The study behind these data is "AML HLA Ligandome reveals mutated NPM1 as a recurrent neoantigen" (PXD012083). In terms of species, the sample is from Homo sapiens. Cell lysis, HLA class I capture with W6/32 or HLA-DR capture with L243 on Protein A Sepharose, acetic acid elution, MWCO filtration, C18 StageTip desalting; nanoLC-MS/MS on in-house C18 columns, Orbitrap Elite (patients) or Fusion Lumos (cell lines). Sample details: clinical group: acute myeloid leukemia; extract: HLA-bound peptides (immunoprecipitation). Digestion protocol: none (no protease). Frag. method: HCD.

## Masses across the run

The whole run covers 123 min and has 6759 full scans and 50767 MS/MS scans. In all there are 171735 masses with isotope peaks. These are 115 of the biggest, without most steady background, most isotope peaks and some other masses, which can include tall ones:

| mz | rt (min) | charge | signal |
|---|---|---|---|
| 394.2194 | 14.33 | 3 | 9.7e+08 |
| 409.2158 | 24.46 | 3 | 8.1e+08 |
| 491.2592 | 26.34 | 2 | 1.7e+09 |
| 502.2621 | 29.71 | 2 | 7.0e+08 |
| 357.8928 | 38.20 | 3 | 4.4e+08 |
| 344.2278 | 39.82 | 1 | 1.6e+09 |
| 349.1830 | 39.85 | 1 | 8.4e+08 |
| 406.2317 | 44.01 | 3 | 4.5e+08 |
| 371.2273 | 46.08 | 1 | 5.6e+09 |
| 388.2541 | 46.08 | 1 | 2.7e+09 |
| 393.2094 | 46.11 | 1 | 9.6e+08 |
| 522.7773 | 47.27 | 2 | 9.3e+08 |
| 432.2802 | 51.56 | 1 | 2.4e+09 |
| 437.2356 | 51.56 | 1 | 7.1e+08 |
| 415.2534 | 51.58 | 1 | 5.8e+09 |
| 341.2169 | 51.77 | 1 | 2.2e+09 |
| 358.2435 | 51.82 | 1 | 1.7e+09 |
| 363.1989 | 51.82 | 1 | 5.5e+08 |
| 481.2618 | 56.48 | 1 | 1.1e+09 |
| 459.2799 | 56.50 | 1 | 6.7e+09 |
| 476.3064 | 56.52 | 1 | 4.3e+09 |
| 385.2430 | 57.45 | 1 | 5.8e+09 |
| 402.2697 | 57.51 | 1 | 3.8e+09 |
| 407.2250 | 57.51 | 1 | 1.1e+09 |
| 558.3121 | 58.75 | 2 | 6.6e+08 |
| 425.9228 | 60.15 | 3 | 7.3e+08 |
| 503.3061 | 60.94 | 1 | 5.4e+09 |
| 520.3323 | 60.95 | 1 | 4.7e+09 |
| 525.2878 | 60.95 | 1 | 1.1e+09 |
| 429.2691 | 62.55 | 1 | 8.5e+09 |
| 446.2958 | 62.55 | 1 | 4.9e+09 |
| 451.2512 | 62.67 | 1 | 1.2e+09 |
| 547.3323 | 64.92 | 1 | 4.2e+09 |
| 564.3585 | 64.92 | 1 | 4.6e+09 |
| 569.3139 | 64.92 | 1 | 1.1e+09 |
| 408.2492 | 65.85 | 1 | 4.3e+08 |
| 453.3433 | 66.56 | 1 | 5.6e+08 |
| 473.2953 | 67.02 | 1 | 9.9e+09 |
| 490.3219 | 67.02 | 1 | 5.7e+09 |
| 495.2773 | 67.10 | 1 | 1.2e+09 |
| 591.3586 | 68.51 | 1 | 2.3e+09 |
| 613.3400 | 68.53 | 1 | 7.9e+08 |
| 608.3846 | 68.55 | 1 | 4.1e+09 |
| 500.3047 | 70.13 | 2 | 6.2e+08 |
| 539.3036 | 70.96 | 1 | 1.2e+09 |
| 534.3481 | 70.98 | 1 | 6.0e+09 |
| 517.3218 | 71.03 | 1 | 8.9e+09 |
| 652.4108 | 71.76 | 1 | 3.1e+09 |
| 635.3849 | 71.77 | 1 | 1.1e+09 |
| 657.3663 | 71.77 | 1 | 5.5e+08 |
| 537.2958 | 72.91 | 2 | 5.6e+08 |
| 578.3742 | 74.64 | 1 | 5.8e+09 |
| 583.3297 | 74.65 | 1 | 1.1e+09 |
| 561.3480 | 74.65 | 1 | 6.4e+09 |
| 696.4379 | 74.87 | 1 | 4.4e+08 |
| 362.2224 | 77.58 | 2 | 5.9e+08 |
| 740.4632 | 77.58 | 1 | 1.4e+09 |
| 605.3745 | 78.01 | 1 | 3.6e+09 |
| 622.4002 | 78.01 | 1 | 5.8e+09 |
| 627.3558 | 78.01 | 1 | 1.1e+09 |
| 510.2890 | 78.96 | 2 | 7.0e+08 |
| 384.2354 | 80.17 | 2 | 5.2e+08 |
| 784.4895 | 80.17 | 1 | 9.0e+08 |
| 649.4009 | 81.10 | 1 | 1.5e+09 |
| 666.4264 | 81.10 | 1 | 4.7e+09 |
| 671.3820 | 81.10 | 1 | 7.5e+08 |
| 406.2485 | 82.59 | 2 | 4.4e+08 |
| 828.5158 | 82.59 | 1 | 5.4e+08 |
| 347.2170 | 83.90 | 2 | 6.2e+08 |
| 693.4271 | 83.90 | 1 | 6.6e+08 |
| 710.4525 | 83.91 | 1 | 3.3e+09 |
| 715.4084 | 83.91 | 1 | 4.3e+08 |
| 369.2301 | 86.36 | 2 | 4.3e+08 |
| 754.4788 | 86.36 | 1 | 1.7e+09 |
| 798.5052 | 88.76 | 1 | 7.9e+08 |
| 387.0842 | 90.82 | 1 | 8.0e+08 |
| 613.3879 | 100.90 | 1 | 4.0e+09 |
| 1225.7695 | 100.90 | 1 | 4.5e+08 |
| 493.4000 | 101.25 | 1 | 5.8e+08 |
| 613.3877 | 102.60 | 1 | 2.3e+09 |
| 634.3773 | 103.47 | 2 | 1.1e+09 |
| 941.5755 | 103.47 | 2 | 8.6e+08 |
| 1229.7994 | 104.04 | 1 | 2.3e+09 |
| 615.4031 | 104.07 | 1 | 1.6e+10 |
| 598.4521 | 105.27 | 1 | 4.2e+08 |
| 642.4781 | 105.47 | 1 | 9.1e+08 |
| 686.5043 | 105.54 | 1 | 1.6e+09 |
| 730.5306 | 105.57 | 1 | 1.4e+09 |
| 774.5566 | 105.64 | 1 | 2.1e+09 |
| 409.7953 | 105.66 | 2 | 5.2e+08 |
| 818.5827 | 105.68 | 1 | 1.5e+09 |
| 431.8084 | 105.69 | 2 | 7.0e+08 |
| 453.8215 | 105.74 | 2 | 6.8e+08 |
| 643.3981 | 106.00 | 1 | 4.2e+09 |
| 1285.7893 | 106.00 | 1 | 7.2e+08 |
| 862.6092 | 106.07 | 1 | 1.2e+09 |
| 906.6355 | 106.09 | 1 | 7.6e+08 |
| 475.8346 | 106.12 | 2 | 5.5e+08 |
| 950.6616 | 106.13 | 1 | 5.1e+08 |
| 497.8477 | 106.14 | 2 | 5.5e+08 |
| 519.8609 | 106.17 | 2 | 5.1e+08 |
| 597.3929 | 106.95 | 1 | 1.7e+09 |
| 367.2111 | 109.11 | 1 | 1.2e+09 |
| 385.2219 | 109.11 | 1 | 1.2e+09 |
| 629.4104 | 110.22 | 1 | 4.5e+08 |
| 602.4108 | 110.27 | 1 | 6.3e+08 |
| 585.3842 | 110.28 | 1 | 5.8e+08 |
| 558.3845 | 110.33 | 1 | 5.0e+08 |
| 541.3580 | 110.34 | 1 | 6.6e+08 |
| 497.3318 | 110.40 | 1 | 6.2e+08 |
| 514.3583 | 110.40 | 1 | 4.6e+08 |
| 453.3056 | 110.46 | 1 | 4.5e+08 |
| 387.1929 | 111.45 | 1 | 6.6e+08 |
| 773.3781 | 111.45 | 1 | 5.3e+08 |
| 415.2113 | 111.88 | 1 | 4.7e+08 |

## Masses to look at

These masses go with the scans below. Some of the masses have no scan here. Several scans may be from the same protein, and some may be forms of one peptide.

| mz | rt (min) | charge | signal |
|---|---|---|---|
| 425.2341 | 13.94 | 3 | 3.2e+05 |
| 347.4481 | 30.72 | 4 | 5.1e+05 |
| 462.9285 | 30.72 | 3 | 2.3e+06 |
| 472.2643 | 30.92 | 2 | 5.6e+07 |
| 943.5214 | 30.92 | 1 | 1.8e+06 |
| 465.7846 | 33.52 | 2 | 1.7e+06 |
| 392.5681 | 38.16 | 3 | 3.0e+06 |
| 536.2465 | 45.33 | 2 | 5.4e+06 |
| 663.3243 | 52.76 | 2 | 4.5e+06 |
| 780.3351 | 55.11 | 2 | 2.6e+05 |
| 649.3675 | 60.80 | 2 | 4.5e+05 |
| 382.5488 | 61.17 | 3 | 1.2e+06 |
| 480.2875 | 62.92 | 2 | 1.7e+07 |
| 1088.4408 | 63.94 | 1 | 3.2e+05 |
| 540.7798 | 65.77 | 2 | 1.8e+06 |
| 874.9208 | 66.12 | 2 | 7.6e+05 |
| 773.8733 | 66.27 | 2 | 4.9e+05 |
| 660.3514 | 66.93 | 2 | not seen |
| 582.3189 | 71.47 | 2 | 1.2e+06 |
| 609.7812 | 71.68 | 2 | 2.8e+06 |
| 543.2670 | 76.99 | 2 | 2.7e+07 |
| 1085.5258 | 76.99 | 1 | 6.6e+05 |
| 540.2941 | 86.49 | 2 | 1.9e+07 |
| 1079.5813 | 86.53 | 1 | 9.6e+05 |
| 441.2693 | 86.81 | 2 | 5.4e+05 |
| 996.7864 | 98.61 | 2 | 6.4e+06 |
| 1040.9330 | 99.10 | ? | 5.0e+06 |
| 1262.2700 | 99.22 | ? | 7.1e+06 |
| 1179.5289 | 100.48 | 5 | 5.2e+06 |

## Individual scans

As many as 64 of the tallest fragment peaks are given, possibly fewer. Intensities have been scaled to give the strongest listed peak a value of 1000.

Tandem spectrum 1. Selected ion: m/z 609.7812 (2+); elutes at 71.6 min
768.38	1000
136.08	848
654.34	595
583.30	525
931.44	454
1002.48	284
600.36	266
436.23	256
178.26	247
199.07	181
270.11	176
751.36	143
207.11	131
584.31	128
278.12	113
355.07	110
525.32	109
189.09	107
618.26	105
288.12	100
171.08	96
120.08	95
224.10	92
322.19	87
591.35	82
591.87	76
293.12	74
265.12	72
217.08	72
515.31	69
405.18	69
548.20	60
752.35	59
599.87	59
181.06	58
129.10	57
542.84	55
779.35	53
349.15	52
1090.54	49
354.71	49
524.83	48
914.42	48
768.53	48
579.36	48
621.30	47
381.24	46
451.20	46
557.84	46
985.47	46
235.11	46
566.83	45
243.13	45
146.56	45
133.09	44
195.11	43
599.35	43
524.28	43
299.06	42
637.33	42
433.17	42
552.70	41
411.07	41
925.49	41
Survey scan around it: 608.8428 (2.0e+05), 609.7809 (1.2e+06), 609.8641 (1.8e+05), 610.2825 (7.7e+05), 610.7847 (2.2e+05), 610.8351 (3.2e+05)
Annotated peaks:
mz,ion
120.08,Imm-F
136.08,Imm-Y
189.09,a2
199.07,b2-18
207.11,int. AY-28
217.08,b2
235.11,int. AY
270.11,b3-18
278.12,int. YN
288.12,b3
322.19,y2
349.15,int. AYN
433.17,b4-18
436.23,y3
548.20,b5-17
583.30,y4
618.26,b6-18
654.34,y5
751.36,y6-17
768.38,y6
914.42,y7-17
931.44,y7
1002.48,y8
Candidates, best first:
1. ESAYNAFNRF, 0.99
Protein: Vacuolar protein sorting-associated protein 28 homolog (VPS28, Q9UK41)

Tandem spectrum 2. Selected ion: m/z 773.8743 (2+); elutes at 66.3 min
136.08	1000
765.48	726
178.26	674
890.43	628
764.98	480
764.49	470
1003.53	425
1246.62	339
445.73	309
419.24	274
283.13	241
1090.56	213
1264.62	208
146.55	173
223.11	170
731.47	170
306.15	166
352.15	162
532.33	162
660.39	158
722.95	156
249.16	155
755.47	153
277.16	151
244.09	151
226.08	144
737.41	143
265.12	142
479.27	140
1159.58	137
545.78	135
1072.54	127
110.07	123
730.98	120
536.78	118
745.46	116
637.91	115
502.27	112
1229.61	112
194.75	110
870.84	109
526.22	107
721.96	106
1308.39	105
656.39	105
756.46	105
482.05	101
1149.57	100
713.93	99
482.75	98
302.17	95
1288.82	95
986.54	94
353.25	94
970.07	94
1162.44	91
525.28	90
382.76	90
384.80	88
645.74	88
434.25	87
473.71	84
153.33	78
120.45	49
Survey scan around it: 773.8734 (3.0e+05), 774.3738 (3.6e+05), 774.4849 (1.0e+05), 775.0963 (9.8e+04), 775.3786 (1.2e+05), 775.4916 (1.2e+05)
Annotated peaks:
mz,ion
110.07,Imm-H
136.08,Imm-Y
244.09,int. QD
265.12,y2-18
283.13,y2
306.15,b3
352.15,y3-18
419.24,b4
445.73,b8(2+)
502.27,b9(2+)
526.22,y5-18
532.33,b5
536.78,b10-18(2+)
545.78,b10(2+)
660.39,b6
890.43,b8
1003.53,b9
1072.54,b10-18
1090.56,b10
1159.58,b11-18
1246.62,b12-18
1264.62,b12
Candidates, best first:
1. PAHLLQDDISSSYT, 0.99
Protein: Stearoyl-CoA desaturase (SCD, O00767)

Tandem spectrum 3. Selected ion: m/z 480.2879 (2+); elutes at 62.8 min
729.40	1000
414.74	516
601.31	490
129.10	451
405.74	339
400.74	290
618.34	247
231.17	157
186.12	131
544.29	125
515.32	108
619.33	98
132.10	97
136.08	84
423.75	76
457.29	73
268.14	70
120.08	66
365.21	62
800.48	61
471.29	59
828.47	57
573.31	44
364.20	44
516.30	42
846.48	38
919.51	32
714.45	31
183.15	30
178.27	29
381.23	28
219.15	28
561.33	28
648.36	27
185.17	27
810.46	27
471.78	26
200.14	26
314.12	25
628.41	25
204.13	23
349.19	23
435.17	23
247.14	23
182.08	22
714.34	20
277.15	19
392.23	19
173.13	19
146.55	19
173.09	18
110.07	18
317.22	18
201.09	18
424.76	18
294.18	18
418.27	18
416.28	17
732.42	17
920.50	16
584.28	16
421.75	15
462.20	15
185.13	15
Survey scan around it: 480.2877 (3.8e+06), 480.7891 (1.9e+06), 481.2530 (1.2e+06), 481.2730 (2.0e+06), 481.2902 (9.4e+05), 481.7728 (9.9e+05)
Annotated peaks:
mz,ion
132.10,y1
136.08,Imm-Y
186.12,int. GK
231.17,y2
268.14,b2
277.15,int. LY
349.19,int. YGK
364.20,b3-17
365.21,b6(2+)
381.23,b3
405.74,b7-18(2+)
414.74,b7(2+)
416.28,y4
471.29,prec-18(2+)
544.29,b4
573.31,a5
584.28,b5-17
601.31,b5
729.40,b6
800.48,a7
810.46,b7-18
828.47,b7
Candidates, best first:
1. [-17.0265]-QRLYGKVL, 0.99
Protein: Polypyrimidine tract-binding protein 3 (PTBP3, O95758)

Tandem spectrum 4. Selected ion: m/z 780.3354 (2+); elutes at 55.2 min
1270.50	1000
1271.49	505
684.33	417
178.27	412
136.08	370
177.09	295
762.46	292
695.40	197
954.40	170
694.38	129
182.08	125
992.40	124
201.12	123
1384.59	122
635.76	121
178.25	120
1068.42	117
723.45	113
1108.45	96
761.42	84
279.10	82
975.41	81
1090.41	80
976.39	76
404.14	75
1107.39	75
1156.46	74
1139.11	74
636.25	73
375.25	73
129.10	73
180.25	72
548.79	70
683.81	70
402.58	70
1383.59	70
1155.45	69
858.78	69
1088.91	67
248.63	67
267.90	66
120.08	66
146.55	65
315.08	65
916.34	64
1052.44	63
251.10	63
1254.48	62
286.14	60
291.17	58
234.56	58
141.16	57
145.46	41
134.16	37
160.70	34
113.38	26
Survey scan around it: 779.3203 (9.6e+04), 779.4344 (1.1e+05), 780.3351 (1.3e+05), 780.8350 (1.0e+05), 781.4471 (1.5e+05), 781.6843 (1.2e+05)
Annotated peaks:
mz,ion
120.08,Imm-F
136.08,Imm-Y
177.09,y2
251.10,a2
279.10,b2
635.76,b10(2+)
954.40,b7
1068.42,b8
1155.45,b9
1270.50,b10
1383.59,b11
Candidates, best first:
1. YDQERFDNSDLSA, 0.90
Protein: Poly(U)-binding-splicing factor PUF60 (PUF60, Q9UHX1)

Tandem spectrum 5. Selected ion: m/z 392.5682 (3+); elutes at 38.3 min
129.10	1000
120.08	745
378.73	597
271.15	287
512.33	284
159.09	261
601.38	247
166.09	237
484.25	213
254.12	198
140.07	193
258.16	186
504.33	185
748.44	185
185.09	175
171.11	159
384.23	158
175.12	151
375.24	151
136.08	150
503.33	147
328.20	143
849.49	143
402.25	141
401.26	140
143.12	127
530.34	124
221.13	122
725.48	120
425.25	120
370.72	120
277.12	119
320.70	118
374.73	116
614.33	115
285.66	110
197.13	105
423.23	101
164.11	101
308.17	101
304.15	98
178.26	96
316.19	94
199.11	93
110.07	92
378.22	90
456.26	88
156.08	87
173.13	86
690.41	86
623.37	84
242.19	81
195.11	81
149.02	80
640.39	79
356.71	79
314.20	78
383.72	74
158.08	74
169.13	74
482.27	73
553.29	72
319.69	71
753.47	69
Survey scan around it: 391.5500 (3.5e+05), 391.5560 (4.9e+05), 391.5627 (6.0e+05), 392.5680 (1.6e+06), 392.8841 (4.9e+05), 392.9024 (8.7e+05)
Annotated peaks:
mz,ion
120.08,Imm-F
166.09,y1
254.12,b2-17
271.15,b2
277.12,y2-18
320.70,b5(2+)
384.23,b3
423.23,y3
512.33,b4
623.37,b5-17
640.39,b5
725.48,a6
753.47,b6
Candidates, best first:
1. NRLKQIKEF, 0.99
Protein: Splicing factor 3A subunit 3 (SF3A3, Q12874)

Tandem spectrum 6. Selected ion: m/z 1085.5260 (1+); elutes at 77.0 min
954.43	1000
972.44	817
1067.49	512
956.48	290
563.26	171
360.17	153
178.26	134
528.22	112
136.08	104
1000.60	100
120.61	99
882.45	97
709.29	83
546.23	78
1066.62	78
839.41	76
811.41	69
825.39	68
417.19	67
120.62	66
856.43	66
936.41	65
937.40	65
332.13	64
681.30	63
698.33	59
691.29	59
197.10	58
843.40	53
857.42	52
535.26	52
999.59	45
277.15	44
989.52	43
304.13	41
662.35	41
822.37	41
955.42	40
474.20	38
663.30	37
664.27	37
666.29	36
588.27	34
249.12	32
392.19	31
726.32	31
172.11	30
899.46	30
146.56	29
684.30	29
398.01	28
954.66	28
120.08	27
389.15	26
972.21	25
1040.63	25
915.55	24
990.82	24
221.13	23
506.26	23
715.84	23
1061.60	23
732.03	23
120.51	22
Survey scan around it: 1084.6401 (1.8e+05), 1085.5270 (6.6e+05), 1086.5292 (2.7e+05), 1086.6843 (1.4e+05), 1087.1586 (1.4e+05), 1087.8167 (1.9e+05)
Annotated peaks:
mz,ion
136.08,Imm-Y
389.15,b4-18
535.26,a5
546.23,b5-17
563.26,b5
662.35,y5-17
698.33,a6
709.29,b6-17
726.32,b6
811.41,a7
839.41,b7
899.46,y7
936.41,b8-18
937.40,b8-17
954.43,b8
956.48,y8
Candidates, best first:
1. EGYGRYLDL, 0.99
Protein: Splicing factor 3A subunit 3 (SF3A3, Q12874)

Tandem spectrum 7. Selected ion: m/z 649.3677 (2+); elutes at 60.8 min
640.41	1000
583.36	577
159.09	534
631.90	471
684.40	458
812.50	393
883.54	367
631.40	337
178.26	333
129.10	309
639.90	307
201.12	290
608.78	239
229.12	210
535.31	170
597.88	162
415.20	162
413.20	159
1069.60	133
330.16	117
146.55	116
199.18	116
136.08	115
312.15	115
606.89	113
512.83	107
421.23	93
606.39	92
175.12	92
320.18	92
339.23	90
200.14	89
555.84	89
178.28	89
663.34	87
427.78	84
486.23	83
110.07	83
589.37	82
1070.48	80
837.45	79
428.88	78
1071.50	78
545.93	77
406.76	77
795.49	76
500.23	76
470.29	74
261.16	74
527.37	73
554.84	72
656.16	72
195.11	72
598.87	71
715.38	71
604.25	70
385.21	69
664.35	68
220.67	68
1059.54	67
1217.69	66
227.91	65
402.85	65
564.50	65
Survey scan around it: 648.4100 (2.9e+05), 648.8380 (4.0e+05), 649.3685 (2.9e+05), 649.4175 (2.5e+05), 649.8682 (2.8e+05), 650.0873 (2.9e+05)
Annotated peaks:
mz,ion
159.09,Imm-W
175.12,y1
201.12,a2
229.12,b2
406.76,y7(2+)
415.20,b3
486.23,b4
535.31,y9(2+)
583.36,y5
684.40,y6
715.38,b6
795.49,y7-17
812.50,y7
883.54,y8
1069.60,y9
Candidates, best first:
1. DIWAKTPPITR, 0.99
Protein: 7-dehydrocholesterol reductase (DHCR7, Q9UBM7)

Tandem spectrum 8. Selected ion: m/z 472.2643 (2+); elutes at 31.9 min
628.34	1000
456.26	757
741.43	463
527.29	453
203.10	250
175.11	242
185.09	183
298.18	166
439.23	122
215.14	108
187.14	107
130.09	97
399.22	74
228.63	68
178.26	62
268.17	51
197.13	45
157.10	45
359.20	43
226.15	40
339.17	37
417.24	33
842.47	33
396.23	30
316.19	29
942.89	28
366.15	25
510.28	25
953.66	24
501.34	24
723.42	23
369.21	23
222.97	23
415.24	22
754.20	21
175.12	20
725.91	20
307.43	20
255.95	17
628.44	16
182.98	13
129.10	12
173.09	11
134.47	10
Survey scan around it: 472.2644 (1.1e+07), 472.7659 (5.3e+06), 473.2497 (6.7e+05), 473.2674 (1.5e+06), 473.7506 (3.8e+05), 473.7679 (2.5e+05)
Annotated peaks:
mz,ion
173.09,int. TA
175.11,a2
175.12,y1
185.09,b2-18
187.14,int. TI-28
197.13,int. TI-18
203.10,b2
215.14,int. TI
228.63,y4(2+)
298.18,b3-18
316.19,b3
359.20,y3
399.22,b4-18
417.24,b4
439.23,y4-17
456.26,y4
527.29,y5
628.34,y6
723.42,y7-18
741.43,y7
842.47,y8
Candidates, best first:
1. TTITAPPSR, 0.99
Protein: Stearoyl-CoA desaturase (SCD, O00767)

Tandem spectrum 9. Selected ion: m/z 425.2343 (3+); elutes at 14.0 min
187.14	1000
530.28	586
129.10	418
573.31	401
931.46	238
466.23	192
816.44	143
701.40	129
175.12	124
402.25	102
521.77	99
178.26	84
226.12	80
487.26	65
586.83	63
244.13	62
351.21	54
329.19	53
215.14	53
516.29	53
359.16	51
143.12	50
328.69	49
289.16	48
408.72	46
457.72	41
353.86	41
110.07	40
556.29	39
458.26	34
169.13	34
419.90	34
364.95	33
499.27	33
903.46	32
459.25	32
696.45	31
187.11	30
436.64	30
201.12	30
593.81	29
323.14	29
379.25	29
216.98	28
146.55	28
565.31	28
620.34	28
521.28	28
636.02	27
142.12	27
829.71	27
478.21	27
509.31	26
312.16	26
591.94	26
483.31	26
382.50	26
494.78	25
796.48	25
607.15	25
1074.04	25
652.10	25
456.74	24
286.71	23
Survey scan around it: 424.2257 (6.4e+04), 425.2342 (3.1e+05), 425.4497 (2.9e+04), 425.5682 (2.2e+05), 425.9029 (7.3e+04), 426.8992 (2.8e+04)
Annotated peaks:
mz,ion
175.12,y1
187.14,a2
215.14,b2
244.13,int. KD
289.16,y2
351.21,y6(2+)
353.86,y9(3+)
359.16,int. KDD
402.25,y3
408.72,y7(2+)
457.72,y8-17(2+)
458.26,b4
466.23,y8(2+)
487.26,int. KDDK
499.27,y4-17
516.29,y4
521.28,y9-18(2+)
521.77,y9-17(2+)
530.28,y9(2+)
556.29,y5-17
573.31,y5
586.83,y10(2+)
701.40,y6
816.44,y7
931.46,y8
Candidates, best first:
1. TIKDDKGNLNR, 0.99
Protein: Vacuolar protein sorting-associated protein 28 homolog (VPS28, Q9UK41)

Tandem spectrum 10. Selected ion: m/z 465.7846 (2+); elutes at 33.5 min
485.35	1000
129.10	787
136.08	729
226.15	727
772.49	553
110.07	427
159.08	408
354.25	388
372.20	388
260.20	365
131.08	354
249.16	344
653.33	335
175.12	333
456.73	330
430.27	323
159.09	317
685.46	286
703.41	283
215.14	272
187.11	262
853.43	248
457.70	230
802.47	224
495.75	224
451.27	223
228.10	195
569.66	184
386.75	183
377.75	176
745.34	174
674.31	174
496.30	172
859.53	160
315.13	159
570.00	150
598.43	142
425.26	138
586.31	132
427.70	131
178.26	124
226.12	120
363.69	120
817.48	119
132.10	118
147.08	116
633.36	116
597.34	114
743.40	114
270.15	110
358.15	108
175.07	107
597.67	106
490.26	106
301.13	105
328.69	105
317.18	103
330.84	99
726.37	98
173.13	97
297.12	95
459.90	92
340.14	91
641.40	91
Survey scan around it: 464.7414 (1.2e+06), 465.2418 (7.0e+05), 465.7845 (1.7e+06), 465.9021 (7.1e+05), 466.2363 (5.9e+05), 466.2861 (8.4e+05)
Annotated peaks:
mz,ion
131.08,a2
132.10,y1
159.08,b2
228.10,b3-18
260.20,y2
315.13,b4-18
354.25,int. PKK
377.75,y7-18(2+)
386.75,y7(2+)
430.27,y8(2+)
485.35,y4
598.43,y5
685.46,y6
772.49,y7
859.53,y8
Candidates, best first:
1. ASSSLPKKL, 0.99
Protein: Leydig cell tumor 10 kDa protein homolog (C19orf53, Q9UNZ5)

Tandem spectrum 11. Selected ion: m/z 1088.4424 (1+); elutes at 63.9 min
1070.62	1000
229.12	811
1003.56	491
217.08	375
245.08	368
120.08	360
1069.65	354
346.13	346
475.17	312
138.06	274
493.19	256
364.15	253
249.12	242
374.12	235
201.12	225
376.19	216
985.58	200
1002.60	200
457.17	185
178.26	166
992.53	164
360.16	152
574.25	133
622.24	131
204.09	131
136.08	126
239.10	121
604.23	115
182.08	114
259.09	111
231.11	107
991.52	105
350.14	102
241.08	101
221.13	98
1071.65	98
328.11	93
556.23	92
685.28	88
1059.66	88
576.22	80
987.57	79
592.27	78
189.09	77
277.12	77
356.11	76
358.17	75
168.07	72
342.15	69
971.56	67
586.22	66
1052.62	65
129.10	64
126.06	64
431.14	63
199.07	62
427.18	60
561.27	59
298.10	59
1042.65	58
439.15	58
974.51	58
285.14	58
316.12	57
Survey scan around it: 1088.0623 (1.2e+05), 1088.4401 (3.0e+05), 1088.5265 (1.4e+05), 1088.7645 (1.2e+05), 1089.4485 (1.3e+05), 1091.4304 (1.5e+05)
Annotated peaks:
mz,ion
120.08,Imm-F
136.08,Imm-Y
182.08,y1
201.12,a2
229.12,b2
239.10,y2
298.10,int. EEG-18
316.12,int. EEG
350.14,y3-18
356.11,int. DEE-18
364.15,int. FTD
374.12,int. DEE
376.19,b3
431.14,int. DEEG
493.19,int. EFTD
574.25,b5-18
Candidates, best first:
1. VEFTDEEGY, 0.99
Protein: Splicing factor 3A subunit 3 (SF3A3, Q12874)

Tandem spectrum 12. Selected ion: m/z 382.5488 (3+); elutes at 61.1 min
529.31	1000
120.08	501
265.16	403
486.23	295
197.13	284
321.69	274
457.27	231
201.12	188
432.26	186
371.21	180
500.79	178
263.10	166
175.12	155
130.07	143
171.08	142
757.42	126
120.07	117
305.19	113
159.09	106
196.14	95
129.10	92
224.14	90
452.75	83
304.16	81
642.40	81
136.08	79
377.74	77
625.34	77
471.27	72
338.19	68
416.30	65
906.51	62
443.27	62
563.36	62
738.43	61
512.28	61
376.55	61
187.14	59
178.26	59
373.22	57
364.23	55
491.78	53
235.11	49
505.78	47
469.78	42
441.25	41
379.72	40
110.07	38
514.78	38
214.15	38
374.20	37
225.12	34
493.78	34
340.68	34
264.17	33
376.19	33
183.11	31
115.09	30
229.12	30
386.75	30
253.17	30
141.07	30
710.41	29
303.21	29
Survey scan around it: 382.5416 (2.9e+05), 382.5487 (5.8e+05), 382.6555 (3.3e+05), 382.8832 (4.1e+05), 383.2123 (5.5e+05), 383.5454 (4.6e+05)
Annotated peaks:
mz,ion
120.08,Imm-F
175.12,y1
201.12,int. DI-28
214.15,a2
224.14,b2-18
225.12,b2-17
229.12,int. DI
235.11,int. FD-28
263.10,int. FD
265.16,y4(2+)
304.16,y2
371.21,b3-18
376.19,int. LFD
376.55,prec-18(3+)
432.26,y3
452.75,y7(2+)
486.23,b4-18
512.28,y4-17
529.31,y4
642.40,y5
757.42,y6
Candidates, best first:
1. QLFDIPKER, 0.99
Protein: Splicing factor 3A subunit 3 (SF3A3, Q12874)

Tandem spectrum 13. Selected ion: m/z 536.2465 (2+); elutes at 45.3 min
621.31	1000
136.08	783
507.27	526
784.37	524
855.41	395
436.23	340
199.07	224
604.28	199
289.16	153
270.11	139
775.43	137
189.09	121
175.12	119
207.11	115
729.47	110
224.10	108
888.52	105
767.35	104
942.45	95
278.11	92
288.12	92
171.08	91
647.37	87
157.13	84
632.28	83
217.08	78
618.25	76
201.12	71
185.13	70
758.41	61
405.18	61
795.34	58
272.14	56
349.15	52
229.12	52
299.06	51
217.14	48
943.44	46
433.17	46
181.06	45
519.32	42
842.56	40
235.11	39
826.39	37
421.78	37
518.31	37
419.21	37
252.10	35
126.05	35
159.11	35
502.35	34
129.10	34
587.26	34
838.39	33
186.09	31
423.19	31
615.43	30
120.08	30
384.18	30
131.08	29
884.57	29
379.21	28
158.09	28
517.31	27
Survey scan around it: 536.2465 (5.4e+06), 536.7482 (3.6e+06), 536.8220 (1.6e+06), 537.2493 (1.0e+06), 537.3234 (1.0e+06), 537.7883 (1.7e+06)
Relative to scan 1, the neutral mass is about 147.07 Da lighter. The peaks in common include scan 1's b2 and b3. Moved by the same mass: scan 1's y2 to 175.12 (y1 here), y3 to 289.16 (y2 here), y4 to 436.23 (y3 here), y5 to 507.27 (y4 here), y6 to 621.31 (y5 here).
Annotated peaks:
mz,ion
120.08,Imm-F
136.08,Imm-Y
158.09,y1-17
175.12,y1
186.09,int. NA
189.09,a2
199.07,b2-18
207.11,int. AY-28
217.08,b2
235.11,int. AY
270.11,b3-18
272.14,y2-17
278.11,int. YN
288.12,b3
289.16,y2
349.15,int. AYN
384.18,y6-17(2+)
419.21,y3-17
433.17,b4-18
436.23,y3
507.27,y4
604.28,y5-17
618.25,b6-18
621.31,y5
767.35,y6-17
784.37,y6
838.39,y7-17
855.41,y7
942.45,y8
Candidates, best first:
1. ESAYNAFNR, 0.99
Protein: Vacuolar protein sorting-associated protein 28 homolog (VPS28, Q9UK41)

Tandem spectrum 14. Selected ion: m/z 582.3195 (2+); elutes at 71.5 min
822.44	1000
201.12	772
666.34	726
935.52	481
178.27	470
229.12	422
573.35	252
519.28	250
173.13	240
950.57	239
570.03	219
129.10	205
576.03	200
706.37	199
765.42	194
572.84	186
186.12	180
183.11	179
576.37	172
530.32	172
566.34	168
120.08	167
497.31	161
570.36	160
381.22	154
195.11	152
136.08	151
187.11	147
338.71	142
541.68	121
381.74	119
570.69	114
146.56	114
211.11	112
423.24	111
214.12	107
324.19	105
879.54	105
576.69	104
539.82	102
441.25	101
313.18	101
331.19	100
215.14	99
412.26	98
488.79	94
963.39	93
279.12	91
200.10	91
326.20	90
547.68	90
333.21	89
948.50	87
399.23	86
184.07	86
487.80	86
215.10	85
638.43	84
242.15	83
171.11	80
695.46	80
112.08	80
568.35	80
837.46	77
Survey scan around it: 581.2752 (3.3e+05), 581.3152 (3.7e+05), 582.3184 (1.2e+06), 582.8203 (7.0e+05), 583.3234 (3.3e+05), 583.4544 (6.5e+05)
Annotated peaks:
mz,ion
120.08,Imm-F
129.10,y1-18
201.12,a2
211.11,b2-18
229.12,b2
324.19,b3-18
333.21,y3
381.22,b4-18
399.23,b4
519.28,y5
666.34,y6
765.42,y7
822.44,y8
935.52,y9
Candidates, best first:
1. EVIGVFGESVK, 0.99
Protein: Mitochondrial import inner membrane translocase subunit Tim21 (TIMM21, Q9BVV7)

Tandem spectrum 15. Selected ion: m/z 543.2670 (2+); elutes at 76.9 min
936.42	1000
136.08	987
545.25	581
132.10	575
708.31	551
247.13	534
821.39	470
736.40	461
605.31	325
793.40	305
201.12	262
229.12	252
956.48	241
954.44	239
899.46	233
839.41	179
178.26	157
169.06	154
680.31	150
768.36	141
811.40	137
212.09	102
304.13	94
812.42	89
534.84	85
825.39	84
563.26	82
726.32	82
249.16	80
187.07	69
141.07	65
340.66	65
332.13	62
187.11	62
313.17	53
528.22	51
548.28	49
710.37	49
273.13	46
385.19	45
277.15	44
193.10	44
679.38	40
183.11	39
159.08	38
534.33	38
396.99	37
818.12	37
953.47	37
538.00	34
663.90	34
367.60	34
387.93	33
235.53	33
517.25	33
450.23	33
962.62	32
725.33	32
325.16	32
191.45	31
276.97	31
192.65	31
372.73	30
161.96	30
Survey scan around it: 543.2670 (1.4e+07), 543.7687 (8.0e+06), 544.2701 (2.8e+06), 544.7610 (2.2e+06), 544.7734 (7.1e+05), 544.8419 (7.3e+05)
Same neutral mass as scan 6, at another charge and at about the same time. The peaks in common include scan 6's b5, b6, b7, b8, y7 and y8.
Annotated peaks:
mz,ion
132.10,y1
136.08,Imm-Y
159.08,a2
169.06,b2-18
187.07,b2
229.12,y2-18
247.13,y2
249.16,int. YL-28
273.13,b5-18(2+)
277.15,int. YL
332.13,b3-18
450.23,y7(2+)
545.25,b5-18
548.28,int. RYLD
563.26,b5
679.38,y5
708.31,b6-18
726.32,b6
736.40,y6
821.39,b7-18
839.41,b7
899.46,y7
936.42,b8-18
954.44,b8
956.48,y8
Candidates, best first:
1. EGYGRYLDL, 0.99
Protein: Splicing factor 3A subunit 3 (SF3A3, Q12874)

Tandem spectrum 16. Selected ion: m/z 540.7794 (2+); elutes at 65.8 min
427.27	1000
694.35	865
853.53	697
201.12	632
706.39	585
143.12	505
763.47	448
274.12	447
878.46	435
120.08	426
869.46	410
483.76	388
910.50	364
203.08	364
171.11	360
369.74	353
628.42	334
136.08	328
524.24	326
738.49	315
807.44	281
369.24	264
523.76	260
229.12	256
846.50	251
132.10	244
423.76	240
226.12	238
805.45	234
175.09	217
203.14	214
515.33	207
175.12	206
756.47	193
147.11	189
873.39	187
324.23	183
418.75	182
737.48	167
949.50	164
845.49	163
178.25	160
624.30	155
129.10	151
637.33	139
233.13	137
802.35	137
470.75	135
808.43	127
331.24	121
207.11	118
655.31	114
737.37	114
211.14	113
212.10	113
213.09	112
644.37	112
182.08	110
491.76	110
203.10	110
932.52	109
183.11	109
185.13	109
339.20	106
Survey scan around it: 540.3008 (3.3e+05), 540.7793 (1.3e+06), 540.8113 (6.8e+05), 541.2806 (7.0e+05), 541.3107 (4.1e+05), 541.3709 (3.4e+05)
Annotated peaks:
mz,ion
136.08,Imm-Y
175.09,a2
175.12,y1
203.08,b2
274.12,b3
524.24,y4
637.33,y5
694.35,y6
807.44,y7
878.46,y8
949.50,y9
Candidates, best first:
1. MAALGLAYDR, 0.99
Protein: Stearoyl-CoA desaturase (SCD, O00767)

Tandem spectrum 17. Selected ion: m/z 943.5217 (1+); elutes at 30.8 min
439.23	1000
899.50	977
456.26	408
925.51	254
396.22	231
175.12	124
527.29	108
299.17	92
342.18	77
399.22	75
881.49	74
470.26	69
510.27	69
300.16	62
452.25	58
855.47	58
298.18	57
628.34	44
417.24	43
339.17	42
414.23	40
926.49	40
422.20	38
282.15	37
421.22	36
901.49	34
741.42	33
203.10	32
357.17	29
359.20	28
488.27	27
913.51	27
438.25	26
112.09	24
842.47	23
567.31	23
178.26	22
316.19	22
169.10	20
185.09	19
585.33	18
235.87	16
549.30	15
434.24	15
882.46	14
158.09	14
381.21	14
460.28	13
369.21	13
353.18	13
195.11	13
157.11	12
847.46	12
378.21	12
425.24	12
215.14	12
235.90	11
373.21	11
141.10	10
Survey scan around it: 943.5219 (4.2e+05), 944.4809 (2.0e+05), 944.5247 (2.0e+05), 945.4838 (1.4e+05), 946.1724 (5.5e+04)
Same neutral mass as scan 8, at another charge. The peaks in common include that scan's b4, y1, y3, y4, y5, y6, y7 and y8.
Annotated peaks:
mz,ion
112.09,Imm-R-17
141.10,int. AP-28
157.11,y1-18
169.10,int. AP
175.12,y1
185.09,int. PS
195.11,int. PP
203.10,b2
215.14,int. TI
282.15,int. PPS
316.19,b3
353.18,int. APPS
359.20,y3
399.22,b4-18
417.24,b4
438.25,y4-18
439.23,y4-17
456.26,y4
460.28,a5
470.26,b5-18
488.27,b5
510.27,y5-17
527.29,y5
567.31,b6-18
585.33,b6
628.34,y6
741.42,y7
842.47,y8
925.51,prec-18
926.49,prec-17
Candidates, best first:
1. TTITAPPSR, 0.99
Protein: Stearoyl-CoA desaturase (SCD, O00767)

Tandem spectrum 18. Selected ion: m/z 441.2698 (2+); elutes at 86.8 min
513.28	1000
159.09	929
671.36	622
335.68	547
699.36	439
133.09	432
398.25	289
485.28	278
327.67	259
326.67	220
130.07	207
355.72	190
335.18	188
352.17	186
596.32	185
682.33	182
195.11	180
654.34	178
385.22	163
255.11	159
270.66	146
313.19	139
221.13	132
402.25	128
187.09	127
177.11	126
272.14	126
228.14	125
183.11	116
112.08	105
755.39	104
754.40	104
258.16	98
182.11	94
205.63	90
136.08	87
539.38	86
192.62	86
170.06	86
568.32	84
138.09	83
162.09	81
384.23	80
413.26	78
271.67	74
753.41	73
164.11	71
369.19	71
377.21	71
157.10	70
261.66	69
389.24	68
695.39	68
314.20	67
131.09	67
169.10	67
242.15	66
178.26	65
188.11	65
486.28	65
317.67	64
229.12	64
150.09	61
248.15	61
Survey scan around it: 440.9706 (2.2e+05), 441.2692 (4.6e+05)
Annotated peaks: no assignments
Candidates, best first: no confident match

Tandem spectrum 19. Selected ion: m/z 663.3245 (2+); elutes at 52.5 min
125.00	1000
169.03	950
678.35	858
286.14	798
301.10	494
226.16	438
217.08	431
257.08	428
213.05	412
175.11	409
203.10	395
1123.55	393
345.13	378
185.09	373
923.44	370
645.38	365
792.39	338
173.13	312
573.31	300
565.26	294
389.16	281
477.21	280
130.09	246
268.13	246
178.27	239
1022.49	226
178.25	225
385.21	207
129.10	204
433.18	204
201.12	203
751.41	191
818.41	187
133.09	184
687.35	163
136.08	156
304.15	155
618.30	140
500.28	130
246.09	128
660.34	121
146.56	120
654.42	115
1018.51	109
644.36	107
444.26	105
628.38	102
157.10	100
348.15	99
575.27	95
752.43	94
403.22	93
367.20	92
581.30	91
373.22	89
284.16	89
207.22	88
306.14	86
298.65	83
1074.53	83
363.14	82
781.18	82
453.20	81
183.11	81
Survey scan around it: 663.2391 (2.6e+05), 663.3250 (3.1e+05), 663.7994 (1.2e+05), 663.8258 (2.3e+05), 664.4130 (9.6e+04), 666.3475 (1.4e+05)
Annotated peaks:
mz,ion
175.11,a2
185.09,b2-18
203.10,b2
217.08,y2-18
286.14,b3-18
304.15,b3
348.15,int. FAE
373.22,int. PKF
385.21,b4-18
403.22,b4
444.26,int. PKFA
453.20,y4
573.31,int. PKFAE
581.30,y5
660.34,y6-18
678.35,y6
792.39,y7
923.44,y8
1022.49,y9
1074.53,b10-17
1123.55,y10
Candidates, best first:
1. TTTVMNPKFAES, 0.99
Protein: Integrin beta-2 (ITGB2, P05107)

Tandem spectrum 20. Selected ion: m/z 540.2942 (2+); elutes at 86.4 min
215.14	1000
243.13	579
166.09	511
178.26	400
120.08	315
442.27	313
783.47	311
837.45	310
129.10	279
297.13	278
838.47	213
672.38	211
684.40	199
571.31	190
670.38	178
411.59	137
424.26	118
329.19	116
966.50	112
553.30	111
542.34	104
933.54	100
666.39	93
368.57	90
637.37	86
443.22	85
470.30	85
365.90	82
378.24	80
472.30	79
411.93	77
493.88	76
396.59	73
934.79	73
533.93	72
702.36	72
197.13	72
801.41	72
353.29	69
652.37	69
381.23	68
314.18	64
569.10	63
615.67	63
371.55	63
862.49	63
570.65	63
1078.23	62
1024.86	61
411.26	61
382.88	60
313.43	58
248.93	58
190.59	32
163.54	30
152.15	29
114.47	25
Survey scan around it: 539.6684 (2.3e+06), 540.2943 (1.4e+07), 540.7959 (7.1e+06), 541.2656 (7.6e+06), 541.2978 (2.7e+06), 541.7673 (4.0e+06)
Annotated peaks:
mz,ion
120.08,Imm-F
166.09,y1
215.14,a2
243.13,b2
297.13,y2
314.18,b3
329.19,int. AEK
442.27,int. AEKL
443.22,b4
470.30,int. EKLV
472.30,int. KLVM
553.30,b5-18
571.31,b5
637.37,y5
666.39,b6-18
684.40,b6
783.47,b7
837.45,y7
966.50,y8
Candidates, best first:
1. LEAEKLVMF, 0.99
Protein: Stearoyl-CoA desaturase (SCD, O00767)

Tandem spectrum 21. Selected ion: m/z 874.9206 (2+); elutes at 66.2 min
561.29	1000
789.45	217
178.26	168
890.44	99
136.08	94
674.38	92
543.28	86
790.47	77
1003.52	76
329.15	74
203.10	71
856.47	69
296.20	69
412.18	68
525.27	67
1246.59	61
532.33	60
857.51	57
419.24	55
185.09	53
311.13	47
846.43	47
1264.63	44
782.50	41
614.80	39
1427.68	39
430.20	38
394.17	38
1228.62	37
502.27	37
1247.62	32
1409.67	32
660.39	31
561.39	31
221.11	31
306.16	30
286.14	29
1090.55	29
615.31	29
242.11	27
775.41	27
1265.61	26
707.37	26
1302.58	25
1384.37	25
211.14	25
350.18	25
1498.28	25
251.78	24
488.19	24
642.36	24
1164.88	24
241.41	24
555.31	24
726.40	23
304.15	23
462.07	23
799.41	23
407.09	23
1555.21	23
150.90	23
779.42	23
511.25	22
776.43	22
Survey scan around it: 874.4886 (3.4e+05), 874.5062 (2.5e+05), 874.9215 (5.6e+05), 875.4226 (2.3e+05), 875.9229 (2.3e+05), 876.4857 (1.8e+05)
Compared with scan 2, this peptide measures about 202.09 Da heavier. Recurring here: that scan's b4, b5, b6, b8, b9, b9(2+), b10 and b12.
Annotated peaks:
mz,ion
136.08,Imm-Y
203.10,y2-18
221.11,y2
304.15,y3-18
306.16,b3
419.24,b4
502.27,b9(2+)
532.33,b5
660.39,b6
775.41,b7
890.44,b8
1003.52,b9
1090.55,b10
1246.59,b12-18
1264.63,b12
1409.67,b13-18
1427.68,b13
Candidates, best first:
1. PAHLLQDDISSSYTTT, 0.99
Protein: Stearoyl-CoA desaturase (SCD, O00767)

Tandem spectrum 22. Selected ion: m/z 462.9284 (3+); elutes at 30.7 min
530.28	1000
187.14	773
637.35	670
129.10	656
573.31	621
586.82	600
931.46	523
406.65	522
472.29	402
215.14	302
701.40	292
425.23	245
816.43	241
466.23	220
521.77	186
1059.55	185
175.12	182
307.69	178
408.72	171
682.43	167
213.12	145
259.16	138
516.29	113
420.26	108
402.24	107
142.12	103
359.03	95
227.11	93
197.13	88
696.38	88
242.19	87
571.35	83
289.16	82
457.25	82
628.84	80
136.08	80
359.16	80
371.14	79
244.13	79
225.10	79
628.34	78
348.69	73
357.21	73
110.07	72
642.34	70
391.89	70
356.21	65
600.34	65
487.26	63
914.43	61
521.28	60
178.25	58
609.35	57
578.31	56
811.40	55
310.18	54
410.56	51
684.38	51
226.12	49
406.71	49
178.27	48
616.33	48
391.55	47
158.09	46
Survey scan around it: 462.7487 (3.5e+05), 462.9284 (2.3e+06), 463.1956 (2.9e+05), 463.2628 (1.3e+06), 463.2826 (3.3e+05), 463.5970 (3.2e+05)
Compared with scan 9, the neutral mass is about 113.08 Da heavier. Recurring here: scan 9's y5, y6, y7, y7(2+), y8, y8(2+), y9(2+) and y10(2+). Shifted by that mass, divided by the ion's charge: that scan's b4 to 571.35 (b5 here), y9(3+) to 391.55 (y10(3+) here).
Annotated peaks:
mz,ion
158.09,y1-17
175.12,y1
187.14,a2
197.13,b2-18
215.14,b2
242.19,int. IK
289.16,y2
357.21,int. IKD
359.16,int. KDD
391.55,y10(3+)
402.24,y3
408.72,y7(2+)
425.23,y11(3+)
457.25,prec-17(3+)
466.23,y8(2+)
516.29,y4
521.28,y9-18(2+)
521.77,y9-17(2+)
530.28,y9(2+)
571.35,b5
573.31,y5
578.31,y10-17(2+)
586.82,y10(2+)
628.34,y11-18(2+)
628.84,y11-17(2+)
637.35,y11(2+)
684.38,y6-17
701.40,y6
816.43,y7
914.43,y8-17
931.46,y8
1059.55,y9
Candidates, best first:
1. ITIKDDKGNLNR, 0.99
Protein: Vacuolar protein sorting-associated protein 28 homolog (VPS28, Q9UK41)

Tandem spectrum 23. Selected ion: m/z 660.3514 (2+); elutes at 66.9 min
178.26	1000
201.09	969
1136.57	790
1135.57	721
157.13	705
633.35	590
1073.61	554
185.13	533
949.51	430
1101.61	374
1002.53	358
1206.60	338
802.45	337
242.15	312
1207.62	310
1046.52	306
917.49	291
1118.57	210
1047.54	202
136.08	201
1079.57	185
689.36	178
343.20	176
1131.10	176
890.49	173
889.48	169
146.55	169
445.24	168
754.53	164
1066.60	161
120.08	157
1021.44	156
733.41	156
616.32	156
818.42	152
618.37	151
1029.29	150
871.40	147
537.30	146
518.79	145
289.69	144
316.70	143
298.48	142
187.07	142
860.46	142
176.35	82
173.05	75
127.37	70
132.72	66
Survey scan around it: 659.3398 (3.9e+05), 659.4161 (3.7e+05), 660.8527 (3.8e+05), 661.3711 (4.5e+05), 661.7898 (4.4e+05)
Annotated peaks:
mz,ion
120.08,Imm-F
157.13,a2
185.13,b2
187.07,int. GE
201.09,y2-18
242.15,b3
689.36,y7
802.45,y8
949.51,y9
1002.53,b10
1073.61,a11
1101.61,b11
1118.57,y11-17
1135.57,y11
1136.57,y11+i
1206.60,y12
Candidates, best first:
1. LAGEFIRASGVEA, 0.99
Protein: Endoplasmic reticulum resident protein 29 (ERP29, P30040)

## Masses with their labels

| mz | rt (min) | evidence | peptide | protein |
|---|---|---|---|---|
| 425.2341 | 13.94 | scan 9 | TIKDDKGNLNR | VPS28 |
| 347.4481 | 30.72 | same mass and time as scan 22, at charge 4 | ITIKDDKGNLNR | VPS28 |
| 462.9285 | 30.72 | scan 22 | ITIKDDKGNLNR | VPS28 |
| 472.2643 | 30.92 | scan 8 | TTITAPPSR | SCD |
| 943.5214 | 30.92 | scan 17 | TTITAPPSR | SCD |
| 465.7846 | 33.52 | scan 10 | ASSSLPKKL | C19orf53 |
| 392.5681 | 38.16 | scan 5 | NRLKQIKEF | SF3A3 |
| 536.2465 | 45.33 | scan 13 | ESAYNAFNR | VPS28 |
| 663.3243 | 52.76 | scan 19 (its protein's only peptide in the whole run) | TTTVMNPKFAES | ITGB2 (rests on one peptide) |
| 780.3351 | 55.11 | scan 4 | YDQERFDNSDLSA | PUF60 |
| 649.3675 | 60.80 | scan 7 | DIWAKTPPITR | DHCR7 |
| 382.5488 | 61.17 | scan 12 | QLFDIPKER | SF3A3 |
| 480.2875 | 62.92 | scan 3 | [-17.0265]-QRLYGKVL | PTBP3 |
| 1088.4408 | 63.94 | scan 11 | VEFTDEEGY | SF3A3 |
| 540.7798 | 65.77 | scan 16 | MAALGLAYDR | SCD |
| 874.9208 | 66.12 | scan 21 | PAHLLQDDISSSYTTT | SCD |
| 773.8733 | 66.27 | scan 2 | PAHLLQDDISSSYT | SCD |
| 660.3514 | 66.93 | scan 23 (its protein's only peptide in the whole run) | LAGEFIRASGVEA | ERP29 (rests on one peptide) |
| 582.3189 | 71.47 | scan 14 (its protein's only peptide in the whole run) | EVIGVFGESVK | TIMM21 (rests on one peptide) |
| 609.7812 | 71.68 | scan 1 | ESAYNAFNRF | VPS28 |
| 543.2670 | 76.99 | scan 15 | EGYGRYLDL | SF3A3 |
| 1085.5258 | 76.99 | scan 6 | EGYGRYLDL | SF3A3 |
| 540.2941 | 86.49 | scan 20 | LEAEKLVMF | SCD |
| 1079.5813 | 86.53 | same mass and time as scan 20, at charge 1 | LEAEKLVMF | SCD |
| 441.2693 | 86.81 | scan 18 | unlabelled | - |
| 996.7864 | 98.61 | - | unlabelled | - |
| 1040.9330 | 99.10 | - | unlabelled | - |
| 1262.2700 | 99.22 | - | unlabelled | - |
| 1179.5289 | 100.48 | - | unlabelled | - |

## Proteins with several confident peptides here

- Scans 1, 9, 13 and 22: 4 peptides of Vacuolar protein sorting-associated protein 28 homolog (VPS28, Q9UK41). These scans cover residues 116-127 and 209-218 of its 221 residues.
- Scans 2, 8, 16, 17, 20 and 21: 5 peptides of Stearoyl-CoA desaturase (SCD, O00767). These scans cover residues 2-26, 205-213 and 327-336 of its 359 residues.
- Scans 5, 6, 11, 12 and 15: 4 peptides of Splicing factor 3A subunit 3 (SF3A3, Q12874). These scans cover residues 86-94, 128-142 and 169-177 of its 501 residues.